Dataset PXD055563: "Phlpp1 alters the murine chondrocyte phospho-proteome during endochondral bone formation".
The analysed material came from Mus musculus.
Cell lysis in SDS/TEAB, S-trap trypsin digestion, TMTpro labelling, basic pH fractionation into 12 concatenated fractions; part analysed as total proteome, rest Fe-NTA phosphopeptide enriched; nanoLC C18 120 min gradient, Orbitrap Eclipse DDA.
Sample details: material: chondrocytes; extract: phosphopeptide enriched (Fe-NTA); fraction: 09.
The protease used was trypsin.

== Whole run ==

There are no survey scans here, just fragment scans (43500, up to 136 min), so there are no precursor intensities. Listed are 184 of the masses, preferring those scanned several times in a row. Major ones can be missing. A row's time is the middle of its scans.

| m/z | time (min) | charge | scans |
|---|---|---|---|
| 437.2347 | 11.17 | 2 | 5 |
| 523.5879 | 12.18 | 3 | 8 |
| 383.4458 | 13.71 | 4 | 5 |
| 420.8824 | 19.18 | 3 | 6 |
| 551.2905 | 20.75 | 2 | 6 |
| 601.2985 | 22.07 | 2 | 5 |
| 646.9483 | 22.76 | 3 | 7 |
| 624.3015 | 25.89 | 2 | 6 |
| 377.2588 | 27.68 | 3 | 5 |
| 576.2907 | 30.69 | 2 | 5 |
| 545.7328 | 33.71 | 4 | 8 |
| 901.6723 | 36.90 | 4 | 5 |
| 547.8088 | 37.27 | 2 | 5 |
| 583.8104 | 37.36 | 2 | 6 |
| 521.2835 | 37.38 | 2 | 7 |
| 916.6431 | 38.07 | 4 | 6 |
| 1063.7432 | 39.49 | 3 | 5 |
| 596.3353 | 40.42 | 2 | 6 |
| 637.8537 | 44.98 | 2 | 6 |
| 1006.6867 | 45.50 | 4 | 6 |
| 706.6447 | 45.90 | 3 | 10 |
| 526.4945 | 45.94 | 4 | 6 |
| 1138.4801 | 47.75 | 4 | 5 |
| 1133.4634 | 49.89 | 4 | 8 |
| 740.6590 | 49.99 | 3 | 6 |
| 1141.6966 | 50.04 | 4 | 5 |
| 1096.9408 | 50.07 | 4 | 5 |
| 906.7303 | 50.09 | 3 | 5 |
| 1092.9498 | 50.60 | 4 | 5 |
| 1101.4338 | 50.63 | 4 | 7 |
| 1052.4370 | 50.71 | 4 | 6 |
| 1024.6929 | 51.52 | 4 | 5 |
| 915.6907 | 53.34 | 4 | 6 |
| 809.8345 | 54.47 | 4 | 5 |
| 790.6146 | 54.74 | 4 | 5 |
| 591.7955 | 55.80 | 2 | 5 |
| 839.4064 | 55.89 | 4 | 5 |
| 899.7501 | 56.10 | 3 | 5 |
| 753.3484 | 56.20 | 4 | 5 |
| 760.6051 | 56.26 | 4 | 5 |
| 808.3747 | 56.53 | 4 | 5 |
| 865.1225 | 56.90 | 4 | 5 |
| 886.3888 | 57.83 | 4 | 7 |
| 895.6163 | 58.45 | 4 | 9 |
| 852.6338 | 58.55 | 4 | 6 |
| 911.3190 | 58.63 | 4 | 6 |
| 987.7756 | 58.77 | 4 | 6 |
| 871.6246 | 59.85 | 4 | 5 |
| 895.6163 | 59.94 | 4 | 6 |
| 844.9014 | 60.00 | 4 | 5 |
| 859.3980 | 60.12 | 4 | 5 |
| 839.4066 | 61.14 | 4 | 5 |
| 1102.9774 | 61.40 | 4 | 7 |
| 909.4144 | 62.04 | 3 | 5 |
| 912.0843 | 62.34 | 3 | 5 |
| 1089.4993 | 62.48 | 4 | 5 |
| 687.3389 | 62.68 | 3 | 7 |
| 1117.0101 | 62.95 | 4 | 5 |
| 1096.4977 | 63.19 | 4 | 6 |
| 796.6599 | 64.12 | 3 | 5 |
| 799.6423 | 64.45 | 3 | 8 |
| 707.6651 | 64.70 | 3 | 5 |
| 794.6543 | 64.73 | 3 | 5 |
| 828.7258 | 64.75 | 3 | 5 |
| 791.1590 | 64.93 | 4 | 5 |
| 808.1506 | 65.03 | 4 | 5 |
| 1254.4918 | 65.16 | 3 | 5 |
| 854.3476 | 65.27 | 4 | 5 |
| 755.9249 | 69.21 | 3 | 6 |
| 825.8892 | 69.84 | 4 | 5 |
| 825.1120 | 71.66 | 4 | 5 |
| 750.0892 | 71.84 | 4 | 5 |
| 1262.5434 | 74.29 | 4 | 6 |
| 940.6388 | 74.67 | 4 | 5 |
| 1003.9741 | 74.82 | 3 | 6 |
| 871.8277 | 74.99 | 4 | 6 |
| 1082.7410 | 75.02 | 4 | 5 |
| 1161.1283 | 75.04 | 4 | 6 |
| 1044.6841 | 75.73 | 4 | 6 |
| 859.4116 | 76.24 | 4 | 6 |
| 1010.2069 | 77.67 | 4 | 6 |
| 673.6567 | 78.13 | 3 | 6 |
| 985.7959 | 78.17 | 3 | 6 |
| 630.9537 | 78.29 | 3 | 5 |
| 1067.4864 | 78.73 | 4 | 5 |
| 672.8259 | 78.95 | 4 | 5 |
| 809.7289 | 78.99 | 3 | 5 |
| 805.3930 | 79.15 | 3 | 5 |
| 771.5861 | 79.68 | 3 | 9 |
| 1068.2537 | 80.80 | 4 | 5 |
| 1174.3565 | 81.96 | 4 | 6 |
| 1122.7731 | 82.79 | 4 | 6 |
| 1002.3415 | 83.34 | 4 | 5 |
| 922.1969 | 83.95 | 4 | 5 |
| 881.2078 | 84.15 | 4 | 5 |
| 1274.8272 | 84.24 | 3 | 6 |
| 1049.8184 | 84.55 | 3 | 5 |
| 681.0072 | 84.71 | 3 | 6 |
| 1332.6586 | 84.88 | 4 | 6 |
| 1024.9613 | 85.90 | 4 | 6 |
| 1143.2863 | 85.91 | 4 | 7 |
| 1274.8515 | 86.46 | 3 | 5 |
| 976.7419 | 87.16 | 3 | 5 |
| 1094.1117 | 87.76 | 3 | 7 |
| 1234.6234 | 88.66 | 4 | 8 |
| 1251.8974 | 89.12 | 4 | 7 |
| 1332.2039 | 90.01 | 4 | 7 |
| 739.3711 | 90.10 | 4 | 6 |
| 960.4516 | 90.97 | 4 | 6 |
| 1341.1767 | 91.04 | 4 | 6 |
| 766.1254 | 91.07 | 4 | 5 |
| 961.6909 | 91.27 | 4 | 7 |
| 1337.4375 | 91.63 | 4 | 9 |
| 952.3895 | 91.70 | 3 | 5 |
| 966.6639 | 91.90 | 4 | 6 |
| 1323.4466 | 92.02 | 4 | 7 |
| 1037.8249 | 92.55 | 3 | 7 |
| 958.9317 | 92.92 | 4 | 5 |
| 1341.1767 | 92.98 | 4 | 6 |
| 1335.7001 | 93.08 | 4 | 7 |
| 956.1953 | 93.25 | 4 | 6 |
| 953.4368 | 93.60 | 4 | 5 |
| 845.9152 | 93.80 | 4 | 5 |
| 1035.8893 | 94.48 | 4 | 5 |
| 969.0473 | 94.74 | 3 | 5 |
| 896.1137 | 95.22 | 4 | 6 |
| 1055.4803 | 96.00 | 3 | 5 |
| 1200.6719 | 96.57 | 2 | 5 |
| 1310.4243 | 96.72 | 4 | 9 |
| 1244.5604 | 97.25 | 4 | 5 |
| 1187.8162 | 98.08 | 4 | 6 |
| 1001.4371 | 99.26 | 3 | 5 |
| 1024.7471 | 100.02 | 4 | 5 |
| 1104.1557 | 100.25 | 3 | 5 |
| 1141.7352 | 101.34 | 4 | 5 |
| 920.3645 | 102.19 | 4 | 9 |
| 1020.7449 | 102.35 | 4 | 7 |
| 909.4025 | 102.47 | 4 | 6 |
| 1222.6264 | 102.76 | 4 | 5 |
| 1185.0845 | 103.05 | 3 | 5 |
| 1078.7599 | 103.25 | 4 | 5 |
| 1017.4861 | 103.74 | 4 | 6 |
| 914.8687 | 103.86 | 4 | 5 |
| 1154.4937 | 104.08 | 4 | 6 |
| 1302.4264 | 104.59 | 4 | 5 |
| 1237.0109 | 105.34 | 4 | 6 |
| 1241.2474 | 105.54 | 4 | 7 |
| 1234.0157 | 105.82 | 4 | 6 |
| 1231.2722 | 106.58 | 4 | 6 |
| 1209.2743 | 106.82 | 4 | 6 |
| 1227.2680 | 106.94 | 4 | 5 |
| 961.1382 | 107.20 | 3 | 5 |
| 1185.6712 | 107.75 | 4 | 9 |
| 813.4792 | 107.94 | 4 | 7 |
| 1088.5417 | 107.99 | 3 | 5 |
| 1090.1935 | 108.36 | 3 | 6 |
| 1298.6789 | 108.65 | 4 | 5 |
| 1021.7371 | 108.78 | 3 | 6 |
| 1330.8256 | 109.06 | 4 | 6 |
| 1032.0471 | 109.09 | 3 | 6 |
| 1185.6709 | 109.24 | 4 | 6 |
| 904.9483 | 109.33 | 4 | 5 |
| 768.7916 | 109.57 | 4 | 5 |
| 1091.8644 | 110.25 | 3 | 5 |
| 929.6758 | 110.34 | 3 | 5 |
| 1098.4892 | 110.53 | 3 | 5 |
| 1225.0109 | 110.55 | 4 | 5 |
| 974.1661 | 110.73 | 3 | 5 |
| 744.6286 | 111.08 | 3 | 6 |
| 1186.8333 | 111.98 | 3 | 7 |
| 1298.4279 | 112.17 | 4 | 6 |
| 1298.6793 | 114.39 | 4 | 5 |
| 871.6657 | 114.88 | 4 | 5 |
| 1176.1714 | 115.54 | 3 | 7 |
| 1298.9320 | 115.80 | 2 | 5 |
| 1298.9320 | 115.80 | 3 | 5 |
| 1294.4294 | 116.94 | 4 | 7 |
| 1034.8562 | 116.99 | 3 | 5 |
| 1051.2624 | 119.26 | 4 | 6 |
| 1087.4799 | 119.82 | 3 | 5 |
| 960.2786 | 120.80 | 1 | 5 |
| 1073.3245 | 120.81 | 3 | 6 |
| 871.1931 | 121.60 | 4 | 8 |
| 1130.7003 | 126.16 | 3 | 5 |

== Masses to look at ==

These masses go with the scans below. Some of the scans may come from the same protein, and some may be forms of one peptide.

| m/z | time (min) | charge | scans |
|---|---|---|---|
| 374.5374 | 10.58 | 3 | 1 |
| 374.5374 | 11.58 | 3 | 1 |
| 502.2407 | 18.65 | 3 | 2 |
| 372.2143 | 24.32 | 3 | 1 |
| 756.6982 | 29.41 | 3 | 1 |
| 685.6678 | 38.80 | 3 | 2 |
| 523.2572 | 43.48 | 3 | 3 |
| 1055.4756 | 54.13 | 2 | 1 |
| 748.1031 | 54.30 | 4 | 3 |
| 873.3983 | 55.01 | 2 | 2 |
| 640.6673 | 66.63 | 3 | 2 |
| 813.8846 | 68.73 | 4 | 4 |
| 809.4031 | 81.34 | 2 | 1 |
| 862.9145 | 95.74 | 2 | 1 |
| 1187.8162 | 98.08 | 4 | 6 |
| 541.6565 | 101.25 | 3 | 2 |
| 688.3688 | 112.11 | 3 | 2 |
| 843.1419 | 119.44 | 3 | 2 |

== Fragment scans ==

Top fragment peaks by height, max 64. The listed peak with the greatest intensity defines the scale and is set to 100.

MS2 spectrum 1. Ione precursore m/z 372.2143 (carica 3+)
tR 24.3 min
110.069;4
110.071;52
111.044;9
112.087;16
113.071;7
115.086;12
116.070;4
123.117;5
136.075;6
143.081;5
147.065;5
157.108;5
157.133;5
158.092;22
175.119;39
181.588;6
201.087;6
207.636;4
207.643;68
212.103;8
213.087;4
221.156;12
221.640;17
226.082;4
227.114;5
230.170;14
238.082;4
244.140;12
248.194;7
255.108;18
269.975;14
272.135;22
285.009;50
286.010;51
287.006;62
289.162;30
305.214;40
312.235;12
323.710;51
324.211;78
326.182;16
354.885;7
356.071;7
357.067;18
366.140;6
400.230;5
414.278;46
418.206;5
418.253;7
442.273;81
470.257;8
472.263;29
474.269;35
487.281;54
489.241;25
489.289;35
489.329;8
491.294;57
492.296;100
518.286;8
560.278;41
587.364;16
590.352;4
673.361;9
What it could be:
1) [+304.2071]-HLAAENR | 99%
Annotated peaks: y1 (175.119) | y2 (289.162) | y3 (418.206) | y4 (489.241) | y5 (560.278) | y6 (673.361) | b1 (442.273) | b1^2 (221.640) | y1-H2O (157.108) | y1-NH3 (158.092) | y2-NH3 (272.135) | a1 (414.278) | imm. H (110.071) | imm. R-NH3 (112.087) | intact tag (305.214)

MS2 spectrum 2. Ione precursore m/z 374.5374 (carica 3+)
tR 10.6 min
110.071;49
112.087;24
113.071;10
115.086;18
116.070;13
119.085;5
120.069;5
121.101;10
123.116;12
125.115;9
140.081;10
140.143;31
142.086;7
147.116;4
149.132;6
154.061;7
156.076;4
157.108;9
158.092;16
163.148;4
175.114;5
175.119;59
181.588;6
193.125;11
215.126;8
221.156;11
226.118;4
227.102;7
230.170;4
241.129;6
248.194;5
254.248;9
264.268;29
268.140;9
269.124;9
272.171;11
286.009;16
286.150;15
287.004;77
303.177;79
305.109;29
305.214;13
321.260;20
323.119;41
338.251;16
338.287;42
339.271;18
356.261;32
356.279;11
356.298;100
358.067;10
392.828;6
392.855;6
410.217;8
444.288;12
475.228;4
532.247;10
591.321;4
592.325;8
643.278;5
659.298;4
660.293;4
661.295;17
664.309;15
What it could be:
1) [+304.2071]-REGGDQR | 99%
Annotated peaks: y1 (175.119) | y2 (303.177) | y4 (475.228) | y5 (532.247) | y6 (661.295) | b5^2 (410.217) | y1-H2O (157.108) | y1-NH3 (158.092) | y2-NH3 (286.150) | y6-H2O (643.278) | imm. R-NH3 (112.087) | intact tag (305.214)

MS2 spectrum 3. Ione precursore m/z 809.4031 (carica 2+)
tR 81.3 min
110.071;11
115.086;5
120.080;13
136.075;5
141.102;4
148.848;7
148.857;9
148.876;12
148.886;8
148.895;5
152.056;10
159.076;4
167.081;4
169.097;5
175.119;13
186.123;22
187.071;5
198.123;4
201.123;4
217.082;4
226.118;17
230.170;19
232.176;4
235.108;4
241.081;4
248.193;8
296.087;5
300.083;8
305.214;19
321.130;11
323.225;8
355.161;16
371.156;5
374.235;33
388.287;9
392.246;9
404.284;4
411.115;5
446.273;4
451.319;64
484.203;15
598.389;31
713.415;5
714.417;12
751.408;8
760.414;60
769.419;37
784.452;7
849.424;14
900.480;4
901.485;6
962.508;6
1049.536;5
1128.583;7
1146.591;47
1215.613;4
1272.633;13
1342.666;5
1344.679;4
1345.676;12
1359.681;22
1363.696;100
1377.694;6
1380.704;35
What it could be:
1) [+304.2071]-S[+79.9663]PSISNMAALSR | 99%
Annotated peaks: y1 (175.119) | y4 (446.273) | y8 (849.424) | y9 (962.508) | y10 (1049.536) | y11 (1146.591) | y11-H2O (1128.583) | precursor-H3PO4^2 (760.414) | intact tag (305.214)

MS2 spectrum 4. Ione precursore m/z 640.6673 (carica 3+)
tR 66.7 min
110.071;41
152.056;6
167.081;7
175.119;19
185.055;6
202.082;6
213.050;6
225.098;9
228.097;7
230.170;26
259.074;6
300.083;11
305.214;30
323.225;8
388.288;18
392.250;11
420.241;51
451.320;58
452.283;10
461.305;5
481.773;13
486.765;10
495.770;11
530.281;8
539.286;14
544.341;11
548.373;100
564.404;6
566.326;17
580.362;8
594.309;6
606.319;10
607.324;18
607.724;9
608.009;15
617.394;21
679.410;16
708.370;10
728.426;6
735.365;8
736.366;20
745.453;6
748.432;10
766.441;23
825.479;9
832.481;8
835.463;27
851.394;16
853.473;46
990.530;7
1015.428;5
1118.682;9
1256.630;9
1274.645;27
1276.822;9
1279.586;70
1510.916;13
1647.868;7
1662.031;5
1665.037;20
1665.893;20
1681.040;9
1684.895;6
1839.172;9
What it could be:
1) [+304.2071]-FNLSSHSQS[+79.9663]PK[+304.2071] | 90%
2) [+304.2071]-FNLSSHS[+79.9663]QSPK[+304.2071] | 5%
Annotated peaks (best match): y1 (451.320) | y2 (548.373) | b1 (452.283) | b2 (566.326) | b3 (679.410) | b4 (766.441) | b5 (853.473) | b6 (990.530) | b6^2 (495.770) | b7^2 (539.286) | y3-H3PO4 (617.394) | y4-H3PO4 (745.453) | y5-H3PO4 (832.481) | b4-H2O (748.432) | b5-H2O (835.463) | b6-H2O^2 (486.765) | b7-H2O^2 (530.281) | b8-H2O^2 (594.309) | b9-H3PO4 (1274.645) | a5 (825.479) | precursor-H3PO4^3 (608.009) | int(SH) (225.098) | imm. H (110.071) | intact tag (305.214)

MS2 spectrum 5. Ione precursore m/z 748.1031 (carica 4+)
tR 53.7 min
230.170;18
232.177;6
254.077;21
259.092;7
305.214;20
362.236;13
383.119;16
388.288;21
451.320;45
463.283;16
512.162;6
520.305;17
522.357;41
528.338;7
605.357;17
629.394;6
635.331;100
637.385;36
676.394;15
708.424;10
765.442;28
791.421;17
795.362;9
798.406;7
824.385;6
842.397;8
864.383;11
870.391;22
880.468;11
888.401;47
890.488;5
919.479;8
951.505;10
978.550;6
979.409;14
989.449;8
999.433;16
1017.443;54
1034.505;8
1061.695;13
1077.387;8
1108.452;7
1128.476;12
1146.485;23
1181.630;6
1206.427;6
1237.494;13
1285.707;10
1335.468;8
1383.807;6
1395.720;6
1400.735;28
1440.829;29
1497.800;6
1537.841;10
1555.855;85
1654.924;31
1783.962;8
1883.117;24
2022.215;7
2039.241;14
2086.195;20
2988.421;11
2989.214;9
What it could be:
1) [+304.2071]-GTGDC[+57.0215]S[+79.9663]DEEVDGK[+304.2071]ADGADAK[+304.2071] | 99%
Annotated peaks: y1 (451.320) | y2 (522.357) | y3 (637.385) | y4 (708.424) | y5 (765.442) | y6 (880.468) | y7 (951.505) | y8 (1383.807) | y9 (1440.829) | y10 (1555.855) | y11 (1654.924) | y12 (1783.962) | b1 (362.236) | b2 (463.283) | b3 (520.305) | b4 (635.331) | b5 (795.362) | b7 (1077.387) | b8 (1206.427) | b9 (1335.468) | y10-H2O (1537.841) | b6-H3PO4 (864.383) | b7-H3PO4 (979.409) | b8-H3PO4 (1108.452) | b9-H3PO4 (1237.494) | int(EE) (259.092) | int(DGK[+304.2071]) (605.357) | int(DGK[+304.2071]A) (676.394) | intact tag (305.214)

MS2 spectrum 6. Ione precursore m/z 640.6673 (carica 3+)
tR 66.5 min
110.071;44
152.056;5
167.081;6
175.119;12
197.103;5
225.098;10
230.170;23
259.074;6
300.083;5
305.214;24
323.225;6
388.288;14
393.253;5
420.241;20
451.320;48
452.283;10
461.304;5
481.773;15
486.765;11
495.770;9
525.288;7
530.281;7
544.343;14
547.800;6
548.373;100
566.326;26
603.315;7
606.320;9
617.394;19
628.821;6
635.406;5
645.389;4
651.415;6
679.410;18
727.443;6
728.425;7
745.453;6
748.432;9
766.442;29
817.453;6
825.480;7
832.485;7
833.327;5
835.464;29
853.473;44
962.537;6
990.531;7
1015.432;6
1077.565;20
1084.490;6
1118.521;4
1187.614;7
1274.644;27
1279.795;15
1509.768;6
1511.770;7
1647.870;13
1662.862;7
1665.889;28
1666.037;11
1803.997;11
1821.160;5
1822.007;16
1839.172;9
The same precursor as scan 4 and at about the same time. Shared peaks include scan 4's b2, b3, b4, b5, b6, b6^2, y1 and y2.
What it could be:
1) [+304.2071]-FNLSSHSQS[+79.9663]PK[+304.2071] | 90%
2) [+304.2071]-FNLSSHS[+79.9663]QSPK[+304.2071] | 10%
Annotated peaks (best match): y1 (451.320) | y2 (548.373) | b1 (452.283) | b2 (566.326) | b3 (679.410) | b4 (766.442) | b5 (853.473) | b6 (990.531) | b6^2 (495.770) | b7 (1077.565) | b8^2 (603.315) | y3-H3PO4 (617.394) | y4-H3PO4 (745.453) | y5-H3PO4 (832.485) | b4-H2O (748.432) | b5-H2O (835.464) | b6-H2O^2 (486.765) | b7-H2O^2 (530.281) | b8-H2O (1187.614) | b9-H3PO4 (1274.644) | a3 (651.415) | a5 (825.480) | a6 (962.537) | int(SH-CO) (197.103) | int(SH) (225.098) | imm. H (110.071) | intact tag (305.214)

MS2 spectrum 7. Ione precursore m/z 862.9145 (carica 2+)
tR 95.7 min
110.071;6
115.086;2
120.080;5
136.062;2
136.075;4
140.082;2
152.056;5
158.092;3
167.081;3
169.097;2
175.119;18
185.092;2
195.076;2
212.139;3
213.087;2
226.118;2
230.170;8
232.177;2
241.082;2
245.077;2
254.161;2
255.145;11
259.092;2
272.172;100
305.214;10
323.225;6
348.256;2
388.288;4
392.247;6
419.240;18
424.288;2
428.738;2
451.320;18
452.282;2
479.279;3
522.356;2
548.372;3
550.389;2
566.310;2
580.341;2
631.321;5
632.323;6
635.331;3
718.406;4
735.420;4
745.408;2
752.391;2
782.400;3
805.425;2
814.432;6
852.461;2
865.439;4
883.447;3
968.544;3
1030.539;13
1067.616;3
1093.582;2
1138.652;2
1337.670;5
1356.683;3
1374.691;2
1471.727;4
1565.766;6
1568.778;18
What it could be:
1) [+304.2071]-SSSS[+79.9663]FTPFIDPR | 55%
2) [+304.2071]-SSSSFT[+79.9663]PFIDPR | 40%
Annotated peaks (best match): y1 (175.119) | y2 (272.172) | b1 (392.247) | b2 (479.279) | b3 (566.310) | y1-NH3 (158.092) | y2-H2O (254.161) | y2-NH3 (255.145) | b4-H3PO4 (635.331) | b5-H3PO4 (782.400) | b6-H3PO4 (883.447) | int(DP-CO) (185.092) | int(DP) (213.087) | imm. F (120.080) | intact tag (305.214)

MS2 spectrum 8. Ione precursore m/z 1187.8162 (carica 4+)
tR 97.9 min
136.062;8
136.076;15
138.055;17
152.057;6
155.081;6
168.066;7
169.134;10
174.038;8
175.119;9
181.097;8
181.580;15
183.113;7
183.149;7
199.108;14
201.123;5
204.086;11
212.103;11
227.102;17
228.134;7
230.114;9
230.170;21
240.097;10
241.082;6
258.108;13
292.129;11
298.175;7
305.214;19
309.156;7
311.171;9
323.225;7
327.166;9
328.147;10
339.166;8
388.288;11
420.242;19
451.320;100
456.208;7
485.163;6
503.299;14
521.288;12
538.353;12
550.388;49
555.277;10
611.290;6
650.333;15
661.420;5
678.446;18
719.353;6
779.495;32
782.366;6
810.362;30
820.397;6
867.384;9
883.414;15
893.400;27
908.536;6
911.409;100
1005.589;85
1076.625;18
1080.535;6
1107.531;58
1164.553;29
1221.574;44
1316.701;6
What it could be:
1) [+304.2071]-DTEC[+57.0215]TPVGGPLS[+79.9663]LEQVQN[+0.9840]GNDTPTQVEYQEAPETQVK[+304.2071] | 60%
2) [+304.2071]-DTEC[+57.0215]TPVGGPLS[+79.9663]LEQVQNGN[+0.9840]DTPTQVEYQEAPETQVK[+304.2071] | 10%
Annotated peaks (best match): y1 (451.320) | y2 (550.388) | y3 (678.446) | y4 (779.495) | y5 (908.536) | y6 (1005.589) | y6^2 (503.299) | y7 (1076.625) | b1 (420.242) | b2 (521.288) | b3 (650.333) | b4 (810.362) | b5 (911.409) | b7 (1107.531) | b8 (1164.553) | b9 (1221.574) | y3-NH3 (661.420) | y9-NH3 (1316.701) | b5-H2O (893.400) | a4 (782.366) | a5 (883.414) | int(GP) (155.081) | int(TP-H2O) (181.097) | int(TP) (199.108) | int(GGP) (212.103) | int(PE) (227.102) | int(QV) (228.134) | int(TQ) (230.114) | int(EQ-H2O) (240.097) | int(EQ) (258.108) | int(YQ) (292.129) | int(TPV) (298.175) | int(PTQ-H2O) (309.156) | int(PVGG) (311.171) | int(PTQ) (327.166) | int(PETQ) (456.208) | int(PTQVE) (555.277) | imm. Y (136.076) | intact tag (305.214)

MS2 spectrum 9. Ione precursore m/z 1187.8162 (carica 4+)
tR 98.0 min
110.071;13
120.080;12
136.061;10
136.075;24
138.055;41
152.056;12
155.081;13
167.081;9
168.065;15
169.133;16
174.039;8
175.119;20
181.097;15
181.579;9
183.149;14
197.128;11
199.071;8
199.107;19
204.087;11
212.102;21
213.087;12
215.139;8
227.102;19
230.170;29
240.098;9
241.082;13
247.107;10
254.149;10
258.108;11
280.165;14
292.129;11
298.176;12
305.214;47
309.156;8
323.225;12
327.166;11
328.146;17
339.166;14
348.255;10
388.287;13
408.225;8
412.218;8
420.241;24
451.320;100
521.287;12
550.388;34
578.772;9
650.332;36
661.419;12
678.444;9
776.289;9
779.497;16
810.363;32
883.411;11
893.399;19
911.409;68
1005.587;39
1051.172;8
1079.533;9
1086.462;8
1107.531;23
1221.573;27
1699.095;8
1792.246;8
What it could be:
1) [+304.2071]-DTEC[+57.0215]TPVGGPLS[+79.9663]LEQVQN[+0.9840]GNDTPTQVEYQEAPETQVK[+304.2071] | 60%
2) [+304.2071]-DTEC[+57.0215]TPVGGPLS[+79.9663]LEQVQNGN[+0.9840]DTPTQVEYQEAPETQVK[+304.2071] | 10%
Annotated peaks (best match): y1 (451.320) | y2 (550.388) | y3 (678.444) | y4 (779.497) | y6 (1005.587) | b1 (420.241) | b2 (521.287) | b3 (650.332) | b4 (810.363) | b5 (911.409) | b7 (1107.531) | b9 (1221.573) | y3-NH3 (661.419) | b5-H2O (893.399) | a5 (883.411) | a7 (1079.533) | int(GP) (155.081) | int(PV-CO) (169.133) | int(TP-H2O) (181.097) | int(PV) (197.128) | int(TP) (199.107) | int(GGP) (212.102) | int(PE) (227.102) | int(EQ-H2O) (240.098) | int(PVG) (254.149) | int(EQ) (258.108) | int(TPV-H2O) (280.165) | int(YQ) (292.129) | int(TPV) (298.176) | int(PTQ-H2O) (309.156) | int(PTQ) (327.166) | int(PVGGP) (408.225) | imm. Y (136.075) | intact tag (305.214)

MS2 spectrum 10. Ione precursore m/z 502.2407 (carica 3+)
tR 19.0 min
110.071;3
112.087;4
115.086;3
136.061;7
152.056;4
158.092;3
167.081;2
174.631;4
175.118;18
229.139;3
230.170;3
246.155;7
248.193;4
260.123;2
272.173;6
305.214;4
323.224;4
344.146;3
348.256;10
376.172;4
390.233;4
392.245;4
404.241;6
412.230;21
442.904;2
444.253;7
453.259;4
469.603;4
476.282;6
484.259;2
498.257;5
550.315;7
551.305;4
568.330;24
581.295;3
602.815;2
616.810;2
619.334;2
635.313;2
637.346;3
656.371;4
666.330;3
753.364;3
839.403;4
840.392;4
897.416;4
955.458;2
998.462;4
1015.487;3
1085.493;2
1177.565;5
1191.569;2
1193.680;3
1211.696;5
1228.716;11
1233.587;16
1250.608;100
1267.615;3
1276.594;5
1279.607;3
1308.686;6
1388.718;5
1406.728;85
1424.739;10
What it could be:
1) [+304.2071]-STGSSDRPS[+79.9663]AR | 99%
Annotated peaks: y1 (175.118) | y2 (246.155) | b1 (392.245) | b3 (550.315) | b4 (637.346) | b6 (839.403) | b7^2 (498.257) | y1-NH3 (158.092) | y4-H3PO4 (412.230) | y5-H3PO4 (568.330) | y10-H3PO4 (1015.487) | b4-H2O (619.334) | b9-H3PO4^2 (581.295) | b10-H3PO4^2 (616.810) | imm. R-NH3 (112.087) | intact tag (305.214)

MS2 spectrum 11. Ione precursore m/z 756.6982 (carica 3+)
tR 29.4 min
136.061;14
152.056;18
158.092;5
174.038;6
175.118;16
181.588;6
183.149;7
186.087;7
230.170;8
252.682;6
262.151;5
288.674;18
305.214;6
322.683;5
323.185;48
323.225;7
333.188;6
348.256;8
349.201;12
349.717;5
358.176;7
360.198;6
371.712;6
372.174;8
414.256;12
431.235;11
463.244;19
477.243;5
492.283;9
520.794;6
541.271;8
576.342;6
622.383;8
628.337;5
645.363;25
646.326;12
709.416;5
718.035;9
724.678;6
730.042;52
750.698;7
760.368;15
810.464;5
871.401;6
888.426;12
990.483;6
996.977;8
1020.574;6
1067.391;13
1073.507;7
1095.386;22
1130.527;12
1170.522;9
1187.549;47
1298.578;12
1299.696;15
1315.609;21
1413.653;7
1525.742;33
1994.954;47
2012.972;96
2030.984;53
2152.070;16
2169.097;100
What it could be:
1) [+304.2071]-RDS[+79.9663]PLQGGGQQNSQAGQR | 99%
Annotated peaks: y1 (175.118) | y3 (360.198) | y4 (431.235) | y6 (646.326) | y7 (760.368) | y8 (888.426) | y10 (1073.507) | y11 (1130.527) | y12 (1187.549) | y13 (1315.609) | y15 (1525.742) | b2 (576.342) | b2^2 (288.674) | b3^2 (372.174) | b5^2 (477.243) | b6^2 (541.271) | y1-NH3 (158.092) | y8-NH3 (871.401) | y12-NH3 (1170.522) | y13-NH3 (1298.578) | b3-H3PO4 (645.363) | b3-H3PO4^2 (323.185) | b4-H3PO4^2 (371.712) | b6-H3PO4^2 (492.283) | b7-H3PO4^2 (520.794) | precursor-H2O^3 (750.698) | intact tag (305.214)

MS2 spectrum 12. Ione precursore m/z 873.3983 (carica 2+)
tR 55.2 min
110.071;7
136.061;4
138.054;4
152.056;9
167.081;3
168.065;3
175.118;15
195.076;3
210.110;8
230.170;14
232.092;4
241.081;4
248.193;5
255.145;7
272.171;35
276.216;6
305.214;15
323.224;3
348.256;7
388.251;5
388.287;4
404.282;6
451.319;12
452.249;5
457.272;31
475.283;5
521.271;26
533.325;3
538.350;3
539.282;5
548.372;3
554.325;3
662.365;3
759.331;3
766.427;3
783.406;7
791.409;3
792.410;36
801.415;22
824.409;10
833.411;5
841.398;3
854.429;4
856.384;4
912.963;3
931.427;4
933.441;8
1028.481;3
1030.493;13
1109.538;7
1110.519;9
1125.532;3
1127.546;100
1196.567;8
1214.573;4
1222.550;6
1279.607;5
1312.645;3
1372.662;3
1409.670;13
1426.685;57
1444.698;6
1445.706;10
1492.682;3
What it could be:
1) [+304.2071]-M[+15.9949]S[+79.9663]PPPSSFNEPR | 99%
Annotated peaks: y1 (175.118) | y2 (272.171) | y8 (933.441) | y9 (1030.493) | y10 (1127.546) | b1 (452.249) | y2-NH3 (255.145) | y10-H2O (1109.538) | y10-NH3 (1110.519) | y11-H3PO4 (1196.567) | b2-H3PO4 (521.271) | precursor-H3PO4^2 (824.409) | precursor-CH4SO^2 (841.398) | intact tag (305.214)

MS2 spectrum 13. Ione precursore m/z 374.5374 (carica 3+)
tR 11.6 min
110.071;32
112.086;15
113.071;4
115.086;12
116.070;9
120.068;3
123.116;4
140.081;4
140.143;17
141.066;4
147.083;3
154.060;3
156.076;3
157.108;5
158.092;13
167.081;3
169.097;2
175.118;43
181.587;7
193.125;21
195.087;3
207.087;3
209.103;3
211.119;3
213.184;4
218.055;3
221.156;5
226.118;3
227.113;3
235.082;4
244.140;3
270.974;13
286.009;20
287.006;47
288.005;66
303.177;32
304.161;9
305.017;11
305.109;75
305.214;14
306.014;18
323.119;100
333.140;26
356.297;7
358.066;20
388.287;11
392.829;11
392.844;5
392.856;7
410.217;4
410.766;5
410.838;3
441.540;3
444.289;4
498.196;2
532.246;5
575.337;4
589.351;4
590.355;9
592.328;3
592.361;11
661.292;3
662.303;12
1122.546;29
Same precursor as scan 2. Shared peaks include scan 2's b5^2, y1, y2, y5 and y6.
What it could be:
1) [+304.2071]-REGGDQR | 90%
Annotated peaks: y1 (175.118) | y2 (303.177) | y5 (532.246) | y6 (661.292) | b2 (590.355) | b5^2 (410.217) | y1-H2O (157.108) | y1-NH3 (158.092) | imm. R-NH3 (112.086) | intact tag (305.214)

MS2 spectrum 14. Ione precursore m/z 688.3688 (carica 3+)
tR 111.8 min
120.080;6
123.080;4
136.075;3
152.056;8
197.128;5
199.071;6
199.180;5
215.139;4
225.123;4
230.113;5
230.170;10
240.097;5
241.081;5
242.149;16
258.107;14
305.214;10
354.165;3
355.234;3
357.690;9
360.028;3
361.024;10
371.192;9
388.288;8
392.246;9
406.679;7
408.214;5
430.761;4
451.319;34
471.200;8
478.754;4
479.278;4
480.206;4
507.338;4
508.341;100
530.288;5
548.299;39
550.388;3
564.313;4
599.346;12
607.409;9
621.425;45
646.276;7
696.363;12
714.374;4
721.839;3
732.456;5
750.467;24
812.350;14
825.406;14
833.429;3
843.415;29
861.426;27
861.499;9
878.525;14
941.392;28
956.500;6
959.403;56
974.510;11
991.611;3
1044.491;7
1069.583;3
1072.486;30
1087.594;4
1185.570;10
What it could be:
1) [+304.2071]-SSS[+79.9663]PSEILQELGK[+304.2071] | 98%
Annotated peaks: y1 (451.319) | y2 (508.341) | y3 (621.425) | y4 (750.467) | y5 (878.525) | y6 (991.611) | b1 (392.246) | b2 (479.278) | b3 (646.276) | b6 (959.403) | b7 (1072.486) | b8 (1185.570) | y4-H2O (732.456) | y5-NH3 (861.499) | y5-H2O^2 (430.761) | b3-H3PO4 (548.299) | b5-H2O (812.350) | b6-H3PO4 (861.426) | b6-H2O (941.392) | b7-H3PO4 (974.510) | b8-H3PO4 (1087.594) | a7 (1044.491) | int(QE-CO) (230.113) | int(QE-H2O) (240.097) | int(LQ) (242.149) | int(QE) (258.107) | int(ILQ) (355.234) | int(LQE) (371.192) | intact tag (305.214)

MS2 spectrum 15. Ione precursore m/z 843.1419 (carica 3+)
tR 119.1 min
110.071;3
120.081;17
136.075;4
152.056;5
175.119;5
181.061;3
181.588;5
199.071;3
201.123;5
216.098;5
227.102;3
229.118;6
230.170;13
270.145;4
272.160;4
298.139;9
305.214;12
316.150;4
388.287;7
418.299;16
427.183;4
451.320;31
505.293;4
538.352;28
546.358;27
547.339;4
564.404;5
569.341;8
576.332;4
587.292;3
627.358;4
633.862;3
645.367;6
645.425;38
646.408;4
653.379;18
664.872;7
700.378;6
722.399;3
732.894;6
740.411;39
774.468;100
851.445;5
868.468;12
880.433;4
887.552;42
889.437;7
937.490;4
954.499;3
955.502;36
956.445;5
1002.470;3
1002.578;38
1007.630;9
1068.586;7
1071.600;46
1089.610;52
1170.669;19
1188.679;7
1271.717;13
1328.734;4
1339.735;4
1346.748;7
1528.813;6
What it could be:
1) [+304.2071]-LQVELDSVTGLLSQSDSK[+304.2071] | 99%
Annotated peaks: y1 (451.320) | y2 (538.352) | y3 (653.379) | y4 (740.411) | y5 (868.468) | y6 (955.502) | y7 (1068.586) | y10 (1339.735) | b1 (418.299) | b2 (546.358) | b3 (645.425) | b4 (774.468) | b5 (887.552) | b6 (1002.578) | b7 (1089.610) | b8 (1188.679) | b10 (1346.748) | y4-H2O (722.399) | y5-NH3 (851.445) | y6-H2O (937.490) | b7-H2O (1071.600) | b8-H2O (1170.669) | b9-H2O (1271.717) | b10-H2O (1328.734) | int(VT) (201.123) | int(SQ) (216.098) | int(VE) (229.118) | int(TGL) (272.160) | int(LDS-H2O) (298.139) | int(LDS) (316.150) | intact tag (305.214)

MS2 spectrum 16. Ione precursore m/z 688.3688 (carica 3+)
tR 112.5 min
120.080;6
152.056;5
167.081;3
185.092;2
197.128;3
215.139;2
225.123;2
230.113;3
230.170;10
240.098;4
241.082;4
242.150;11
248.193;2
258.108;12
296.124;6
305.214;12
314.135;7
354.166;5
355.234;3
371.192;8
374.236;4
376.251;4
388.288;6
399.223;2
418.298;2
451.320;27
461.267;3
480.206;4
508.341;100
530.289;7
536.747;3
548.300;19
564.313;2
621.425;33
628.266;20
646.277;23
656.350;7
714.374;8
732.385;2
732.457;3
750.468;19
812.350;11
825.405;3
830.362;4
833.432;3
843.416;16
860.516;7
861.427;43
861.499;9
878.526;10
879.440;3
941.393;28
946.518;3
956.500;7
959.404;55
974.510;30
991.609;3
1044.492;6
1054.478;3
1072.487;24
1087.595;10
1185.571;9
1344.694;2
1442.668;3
Same precursor as scan 14. A modification may sit on another residue here, which would move the fragments between the two sites. Recurring here: that scan's b7, b8, y1, y2, y3, y4, y5 and y6.
What it could be:
1) [+304.2071]-S[+79.9663]SSPSEILQELGK[+304.2071] | 60%
2) [+304.2071]-SSS[+79.9663]PSEILQELGK[+304.2071] | 20%
3) [+304.2071]-SS[+79.9663]SPSEILQELGK[+304.2071] | 20%
Annotated peaks (best match): y1 (451.320) | y2 (508.341) | y3 (621.425) | y4 (750.468) | y5 (878.526) | y6 (991.609) | b3 (646.277) | b5 (830.362) | b6 (959.404) | b7 (1072.487) | b8 (1185.571) | b10 (1442.668) | y4-H2O (732.457) | y5-H2O (860.516) | y5-NH3 (861.499) | b2-H3PO4 (461.267) | b3-H3PO4 (548.300) | b3-H2O (628.266) | b5-H3PO4 (732.385) | b5-H2O (812.350) | b6-H3PO4 (861.427) | b6-H2O (941.393) | b7-H3PO4 (974.510) | b7-H2O (1054.478) | b8-H3PO4 (1087.595) | b10-H3PO4 (1344.694) | a7 (1044.492) | int(SP-H2O) (167.081) | int(SP) (185.092) | int(QE-CO) (230.113) | int(QE-H2O) (240.098) | int(LQ) (242.150) | int(QE) (258.108) | int(PSE-H2O) (296.124) | int(PSE) (314.135) | int(ILQ) (355.234) | int(LQE) (371.192) | intact tag (305.214)

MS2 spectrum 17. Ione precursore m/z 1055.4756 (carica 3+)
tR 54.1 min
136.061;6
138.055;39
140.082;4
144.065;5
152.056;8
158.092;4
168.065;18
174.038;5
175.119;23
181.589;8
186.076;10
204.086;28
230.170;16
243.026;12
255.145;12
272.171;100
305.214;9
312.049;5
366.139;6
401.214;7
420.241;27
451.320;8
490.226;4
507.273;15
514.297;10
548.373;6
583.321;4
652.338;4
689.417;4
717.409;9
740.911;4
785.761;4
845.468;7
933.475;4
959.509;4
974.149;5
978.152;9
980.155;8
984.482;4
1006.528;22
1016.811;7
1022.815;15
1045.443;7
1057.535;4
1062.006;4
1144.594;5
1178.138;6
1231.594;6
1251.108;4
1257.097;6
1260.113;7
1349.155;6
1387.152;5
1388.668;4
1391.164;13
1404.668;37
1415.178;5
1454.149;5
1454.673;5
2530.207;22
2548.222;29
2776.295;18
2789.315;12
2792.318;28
What it could be:
1) [+304.2071]-DSPLQGGGQQNSQAGQRNSTS[+79.9663]S[+79.9663]IEPR selected as M+1 | 25%
2) [+304.2071]-DSPLQGGGQQNSQAGQRNS[+79.9663]TSS[+79.9663]IEPR selected as M+1 | 20%
3) [+304.2071]-DSPLQGGGQQNS[+79.9663]QAGQRNSTSS[+79.9663]IEPR selected as M+1 | 15%
4) [+304.2071]-DSPLQGGGQQNSQAGQRNST[+79.9663]SS[+79.9663]IEPR selected as M+1 | 10%
Annotated peaks (best match): y1 (175.119) | y2 (272.171) | y3 (401.214) | y4 (514.297) | b1 (420.241) | b2 (507.273) | b4 (717.409) | b5 (845.468) | b7 (959.509) | b9 (1144.594) | y1-NH3 (158.092) | y2-NH3 (255.145) | y5-H3PO4 (583.321) | a4 (689.417) | intact tag (305.214)

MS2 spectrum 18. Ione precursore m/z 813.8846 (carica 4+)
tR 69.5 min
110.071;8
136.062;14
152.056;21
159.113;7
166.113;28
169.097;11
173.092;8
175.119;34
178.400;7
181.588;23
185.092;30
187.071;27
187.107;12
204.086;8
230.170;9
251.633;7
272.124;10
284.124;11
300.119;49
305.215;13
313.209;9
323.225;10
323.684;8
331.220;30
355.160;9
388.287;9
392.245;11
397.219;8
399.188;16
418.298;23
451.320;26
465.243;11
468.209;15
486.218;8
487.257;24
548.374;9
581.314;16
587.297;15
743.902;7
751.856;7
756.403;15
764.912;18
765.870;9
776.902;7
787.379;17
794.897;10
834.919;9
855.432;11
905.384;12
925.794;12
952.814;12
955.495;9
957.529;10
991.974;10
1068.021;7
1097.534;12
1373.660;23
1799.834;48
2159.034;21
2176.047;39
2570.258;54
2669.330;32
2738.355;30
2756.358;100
What it could be:
1) [+42.0106]-AADVSVTHRPPLS[+79.9663]PEAEAEAETPETVDRR | 75%
2) [+42.0106]-AADVSVT[+79.9663]HRPPLSPEAEAEAETPETVDRR | 20%
Annotated peaks (best match): y1 (175.119) | y2 (331.220) | y2^2 (166.113) | y5^2 (323.684) | y8^2 (487.257) | y12 (1373.660) | y13^2 (751.856) | y14^2 (787.379) | y16 (1799.834) | b2 (185.092) | b3 (300.119) | b4 (399.188) | b5 (486.218) | b11^2 (587.297) | y2-H2O (313.209) | y7-NH3 (855.432) | y8-H2O (955.495) | y20-H3PO4 (2176.047) | y23-H3PO4 (2570.258) | y24-H3PO4 (2669.330) | y25-H3PO4 (2756.358) | b5-H2O (468.209) | a3 (272.124) | int(VS-CO) (159.113) | int(VS-H2O) (169.097) | int(AD) (187.071) | int(VS) (187.107) | imm. H (110.071)

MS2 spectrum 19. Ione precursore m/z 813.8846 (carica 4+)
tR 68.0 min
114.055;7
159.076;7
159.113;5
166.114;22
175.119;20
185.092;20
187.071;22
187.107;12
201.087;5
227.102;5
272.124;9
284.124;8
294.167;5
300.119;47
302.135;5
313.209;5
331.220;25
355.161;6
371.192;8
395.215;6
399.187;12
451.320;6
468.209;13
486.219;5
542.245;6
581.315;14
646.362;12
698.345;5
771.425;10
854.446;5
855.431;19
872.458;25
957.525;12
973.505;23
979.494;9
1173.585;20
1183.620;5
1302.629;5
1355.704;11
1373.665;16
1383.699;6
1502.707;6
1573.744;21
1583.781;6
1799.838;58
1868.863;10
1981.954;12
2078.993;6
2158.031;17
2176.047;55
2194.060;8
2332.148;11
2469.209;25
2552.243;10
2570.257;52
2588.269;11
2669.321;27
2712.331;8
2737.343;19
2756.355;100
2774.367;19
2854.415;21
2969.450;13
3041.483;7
What it could be:
1) [+42.0106]-AADVSVTHRPPLS[+79.9663]PEAEAEAETPETVDRR | 99%
Annotated peaks: y1 (175.119) | y2 (331.220) | y2^2 (166.114) | y5 (646.362) | y7 (872.458) | y8 (973.505) | y11 (1302.629) | y12 (1373.665) | y13 (1502.707) | y14 (1573.744) | y16 (1799.838) | b1 (114.055) | b2 (185.092) | b3 (300.119) | b4 (399.187) | b5 (486.219) | b9 (979.494) | y2-H2O (313.209) | y7-H2O (854.446) | y7-NH3 (855.431) | y17-H3PO4 (1868.863) | y19-H3PO4 (2078.993) | y20-H3PO4 (2176.047) | y21-H3PO4 (2332.148) | y22-H3PO4 (2469.209) | y23-H3PO4 (2570.257) | y24-H3PO4 (2669.321) | y25-H3PO4 (2756.355) | y28-H3PO4 (3041.483) | b5-H2O (468.209) | b13-H3PO4 (1355.704) | b19-H3PO4 (1981.954) | a3 (272.124) | a4 (371.192) | int(AD-CO) (159.076) | int(VS-CO) (159.113) | int(AD) (187.071) | int(VS) (187.107) | int(EA) (201.087) | int(PE) (227.102) | int(DVS-H2O) (284.124) | int(HR) (294.167) | int(DVS) (302.135) | int(THR) (395.215) | int(PETVD) (542.245) | int(PETVDR) (698.345)

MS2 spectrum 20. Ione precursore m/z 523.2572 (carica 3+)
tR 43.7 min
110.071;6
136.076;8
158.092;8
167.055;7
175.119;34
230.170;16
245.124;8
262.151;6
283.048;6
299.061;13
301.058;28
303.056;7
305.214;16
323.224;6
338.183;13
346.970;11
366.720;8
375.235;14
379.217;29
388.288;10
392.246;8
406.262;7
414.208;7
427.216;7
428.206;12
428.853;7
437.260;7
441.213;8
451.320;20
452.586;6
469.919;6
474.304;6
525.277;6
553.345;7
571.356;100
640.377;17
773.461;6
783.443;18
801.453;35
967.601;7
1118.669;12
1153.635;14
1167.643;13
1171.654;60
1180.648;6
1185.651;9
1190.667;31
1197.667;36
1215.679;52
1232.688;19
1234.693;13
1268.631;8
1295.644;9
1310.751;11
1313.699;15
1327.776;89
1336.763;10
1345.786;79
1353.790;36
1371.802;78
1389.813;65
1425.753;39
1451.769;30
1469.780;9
What it could be:
1) [+304.2071]-TT[+79.9663]SRS[+79.9663]PVLSR | 50%
2) [+304.2071]-TTS[+79.9663]RS[+79.9663]PVLSR | 40%
Annotated peaks (best match): y1 (175.119) | y2 (262.151) | y3 (375.235) | y4 (474.304) | y5 (571.356) | b1 (406.262) | y1-NH3 (158.092) | y2-NH3 (245.124) | y5-H2O (553.345) | y6-H3PO4 (640.377) | b4-H3PO4^2 (366.720) | intact tag (305.214)

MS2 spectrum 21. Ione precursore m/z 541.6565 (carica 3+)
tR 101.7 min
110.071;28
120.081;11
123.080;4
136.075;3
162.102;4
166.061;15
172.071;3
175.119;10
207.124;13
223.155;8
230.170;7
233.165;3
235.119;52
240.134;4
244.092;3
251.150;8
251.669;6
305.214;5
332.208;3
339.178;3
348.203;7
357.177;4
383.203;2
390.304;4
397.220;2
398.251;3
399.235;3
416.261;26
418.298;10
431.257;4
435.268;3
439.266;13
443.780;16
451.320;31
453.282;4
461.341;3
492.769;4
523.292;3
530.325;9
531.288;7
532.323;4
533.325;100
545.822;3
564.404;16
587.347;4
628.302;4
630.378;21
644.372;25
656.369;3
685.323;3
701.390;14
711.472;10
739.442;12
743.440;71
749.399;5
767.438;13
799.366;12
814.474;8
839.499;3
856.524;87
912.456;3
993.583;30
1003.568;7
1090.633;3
What it could be:
1) [+304.2071]-LDPHLVLDQLR | 99%
Annotated peaks: y1 (175.119) | y3 (416.261) | y4 (531.288) | y5 (644.372) | y6 (743.440) | y7 (856.524) | y8 (993.583) | y9 (1090.633) | y9^2 (545.822) | b1 (418.298) | b2 (533.325) | b3 (630.378) | b4 (767.438) | y3-H2O (398.251) | y3-NH3 (399.235) | y7-NH3 (839.499) | a1 (390.304) | a4 (739.442) | int(PH-CO) (207.124) | int(HL-CO) (223.155) | int(PH) (235.119) | int(DQ) (244.092) | int(HL) (251.150) | int(PHL) (348.203) | int(LDQ) (357.177) | imm. H (110.071) | intact tag (305.214)

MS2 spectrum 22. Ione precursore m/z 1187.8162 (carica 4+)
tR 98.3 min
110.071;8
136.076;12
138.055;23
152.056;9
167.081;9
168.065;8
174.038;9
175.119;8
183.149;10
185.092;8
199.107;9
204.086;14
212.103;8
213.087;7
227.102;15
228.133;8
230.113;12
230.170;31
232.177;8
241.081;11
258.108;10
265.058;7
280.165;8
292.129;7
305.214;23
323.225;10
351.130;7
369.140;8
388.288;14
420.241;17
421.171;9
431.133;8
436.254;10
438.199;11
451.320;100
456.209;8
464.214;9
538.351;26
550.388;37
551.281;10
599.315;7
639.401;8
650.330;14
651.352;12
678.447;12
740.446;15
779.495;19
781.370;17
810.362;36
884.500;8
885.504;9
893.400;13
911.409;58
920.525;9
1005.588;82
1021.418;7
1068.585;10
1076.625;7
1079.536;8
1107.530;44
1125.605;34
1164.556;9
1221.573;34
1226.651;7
What it could be:
1) [+304.2071]-DTEC[+57.0215]TPVGGPLSLEQVQN[+0.9840]GNDT[+79.9663]PTQVEYQEAPETQVK[+304.2071] | 60%
2) [+304.2071]-DTEC[+57.0215]TPVGGPLSLEQVQNGN[+0.9840]DT[+79.9663]PTQVEYQEAPETQVK[+304.2071] | 10%
Annotated peaks (best match): y1 (451.320) | y2 (550.388) | y3 (678.447) | y4 (779.495) | y6 (1005.588) | y7 (1076.625) | b1 (420.241) | b3 (650.330) | b4 (810.362) | b5 (911.409) | b7 (1107.530) | b8 (1164.556) | b9 (1221.573) | b5-H2O (893.400) | a7 (1079.536) | int(TP) (199.107) | int(GGP) (212.103) | int(PE) (227.102) | int(QV) (228.133) | int(TQ) (230.113) | int(EQ) (258.108) | int(YQ) (292.129) | int(EYQ) (421.171) | int(PETQ) (456.209) | imm. Y (136.076) | intact tag (305.214)

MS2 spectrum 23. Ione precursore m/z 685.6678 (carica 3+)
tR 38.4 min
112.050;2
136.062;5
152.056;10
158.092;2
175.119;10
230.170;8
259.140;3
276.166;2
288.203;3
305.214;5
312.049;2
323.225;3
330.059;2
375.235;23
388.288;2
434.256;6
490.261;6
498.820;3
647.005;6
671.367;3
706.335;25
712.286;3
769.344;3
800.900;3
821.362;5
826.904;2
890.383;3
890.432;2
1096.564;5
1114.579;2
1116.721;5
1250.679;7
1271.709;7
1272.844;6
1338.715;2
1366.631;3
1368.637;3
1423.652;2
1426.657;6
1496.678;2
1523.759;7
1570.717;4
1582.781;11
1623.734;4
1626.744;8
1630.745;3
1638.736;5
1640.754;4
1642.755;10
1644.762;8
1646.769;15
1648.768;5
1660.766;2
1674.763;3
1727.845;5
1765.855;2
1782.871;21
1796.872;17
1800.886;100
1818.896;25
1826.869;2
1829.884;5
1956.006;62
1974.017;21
What it could be:
1) [+304.2071]-EGGSK[+304.2071]S[+79.9663]DSEDVTR | 80%
2) [+304.2071]-EGGS[+79.9663]K[+304.2071]SDSEDVTR | 15%
Annotated peaks (best match): y1 (175.119) | y2 (276.166) | y3 (375.235) | y4 (490.261) | y6 (706.335) | y7 (821.362) | b1 (434.256) | y1-NH3 (158.092) | y2-NH3 (259.140) | y8-H3PO4 (890.383) | y12-H3PO4 (1523.759) | b8-H3PO4 (1338.715) | b10-H3PO4 (1582.781) | intact tag (305.214)

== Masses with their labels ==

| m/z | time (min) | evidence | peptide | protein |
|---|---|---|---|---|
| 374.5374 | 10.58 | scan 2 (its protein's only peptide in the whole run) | [+304.2071]-REGGDQR | Gls (rests on one peptide) |
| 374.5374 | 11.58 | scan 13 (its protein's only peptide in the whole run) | [+304.2071]-REGGDQR | Gls (rests on one peptide) |
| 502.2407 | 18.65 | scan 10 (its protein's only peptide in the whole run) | [+304.2071]-STGSSDRPS[+79.9663]AR | Arfgap3 (rests on one peptide) |
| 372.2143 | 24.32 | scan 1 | [+304.2071]-HLAAENR | Myh9 |
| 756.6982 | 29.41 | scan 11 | [+304.2071]-RDS[+79.9663]PLQGGGQQNSQAGQR | Map4k4 |
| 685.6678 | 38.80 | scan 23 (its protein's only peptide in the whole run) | [+304.2071]-EGGSK[+304.2071]S[+79.9663]DSEDVTR (site uncertain) | Meis1 (rests on one peptide) |
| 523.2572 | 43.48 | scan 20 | [+304.2071]-TT[+79.9663]SRS[+79.9663]PVLSR (site uncertain) | Map4k4 |
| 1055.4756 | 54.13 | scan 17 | [+304.2071]-DSPLQGGGQQNSQAGQRNSTS[+79.9663]S[+79.9663]IEPR selected as M+1 (only a guess) | Map4k4, if the peptide is right |
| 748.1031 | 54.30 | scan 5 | [+304.2071]-GTGDC[+57.0215]S[+79.9663]DEEVDGK[+304.2071]ADGADAK[+304.2071] | Myh9 |
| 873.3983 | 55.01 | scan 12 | [+304.2071]-M[+15.9949]S[+79.9663]PPPSSFNEPR | Raver1 |
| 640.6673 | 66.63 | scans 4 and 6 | [+304.2071]-FNLSSHSQS[+79.9663]PK[+304.2071] (site uncertain) | Anapc1 |
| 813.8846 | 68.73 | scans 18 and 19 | [+42.0106]-AADVSVTHRPPLS[+79.9663]PEAEAEAETPETVDRR | Raver1 |
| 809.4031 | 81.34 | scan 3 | [+304.2071]-S[+79.9663]PSISNMAALSR | Anapc1 |
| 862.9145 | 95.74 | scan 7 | [+304.2071]-SSSS[+79.9663]FTPFIDPR (site uncertain) | Map4k4 |
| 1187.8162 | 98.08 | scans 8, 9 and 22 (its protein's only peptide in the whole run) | [+304.2071]-DTEC[+57.0215]TPVGGPLSLEQVQN[+0.9840]GNDT[+79.9663]PTQVEYQEAPETQVK[+304.2071] (uncertain) | Ddx20, if the peptide is right (rests on one peptide) |
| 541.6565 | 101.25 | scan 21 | [+304.2071]-LDPHLVLDQLR | Myh9 (or a close relative) |
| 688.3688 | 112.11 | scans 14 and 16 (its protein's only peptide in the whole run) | [+304.2071]-SSS[+79.9663]PSEILQELGK[+304.2071] | Gls (rests on one peptide) |
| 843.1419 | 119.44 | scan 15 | [+304.2071]-LQVELDSVTGLLSQSDSK[+304.2071] | Myh9 |

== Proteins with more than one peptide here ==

- Scans 1, 5, 15 and 21: 4 peptides of Myosin-9 (Myh9, Q8VDD5). These scans cover residues 683-693, 861-867, 1278-1295 and 1938-1957 of its 1960 residues. 1 of the peptides could also come from a close relative.
- Scans 2, 13, 14 and 16: 2 peptides of Glutaminase kidney isoform, mitochondrial (Gls, D3Z7P3). These scans cover residues 73-85 and 549-555 of its 674 residues.
- Scans 3, 4 and 6: 2 peptides of Anaphase-promoting complex subunit 1 (Anapc1, P53995). These scans cover residues 341-352 and 369-379 of its 1944 residues.
- Scans 7, 11 and 20: 3 peptides of Mitogen-activated protein kinase kinase kinase kinase 4 (Map4k4, P97820). These scans cover residues 617-644 and 846-857 of its 1233 residues. Scan 17 may belong here too.
- Scans 12, 18 and 19: 2 peptides of Ribonucleoprotein PTB-binding 1 (Raver1, Q9CW46). These scans cover residues 2-30 and 625-636 of its 748 residues.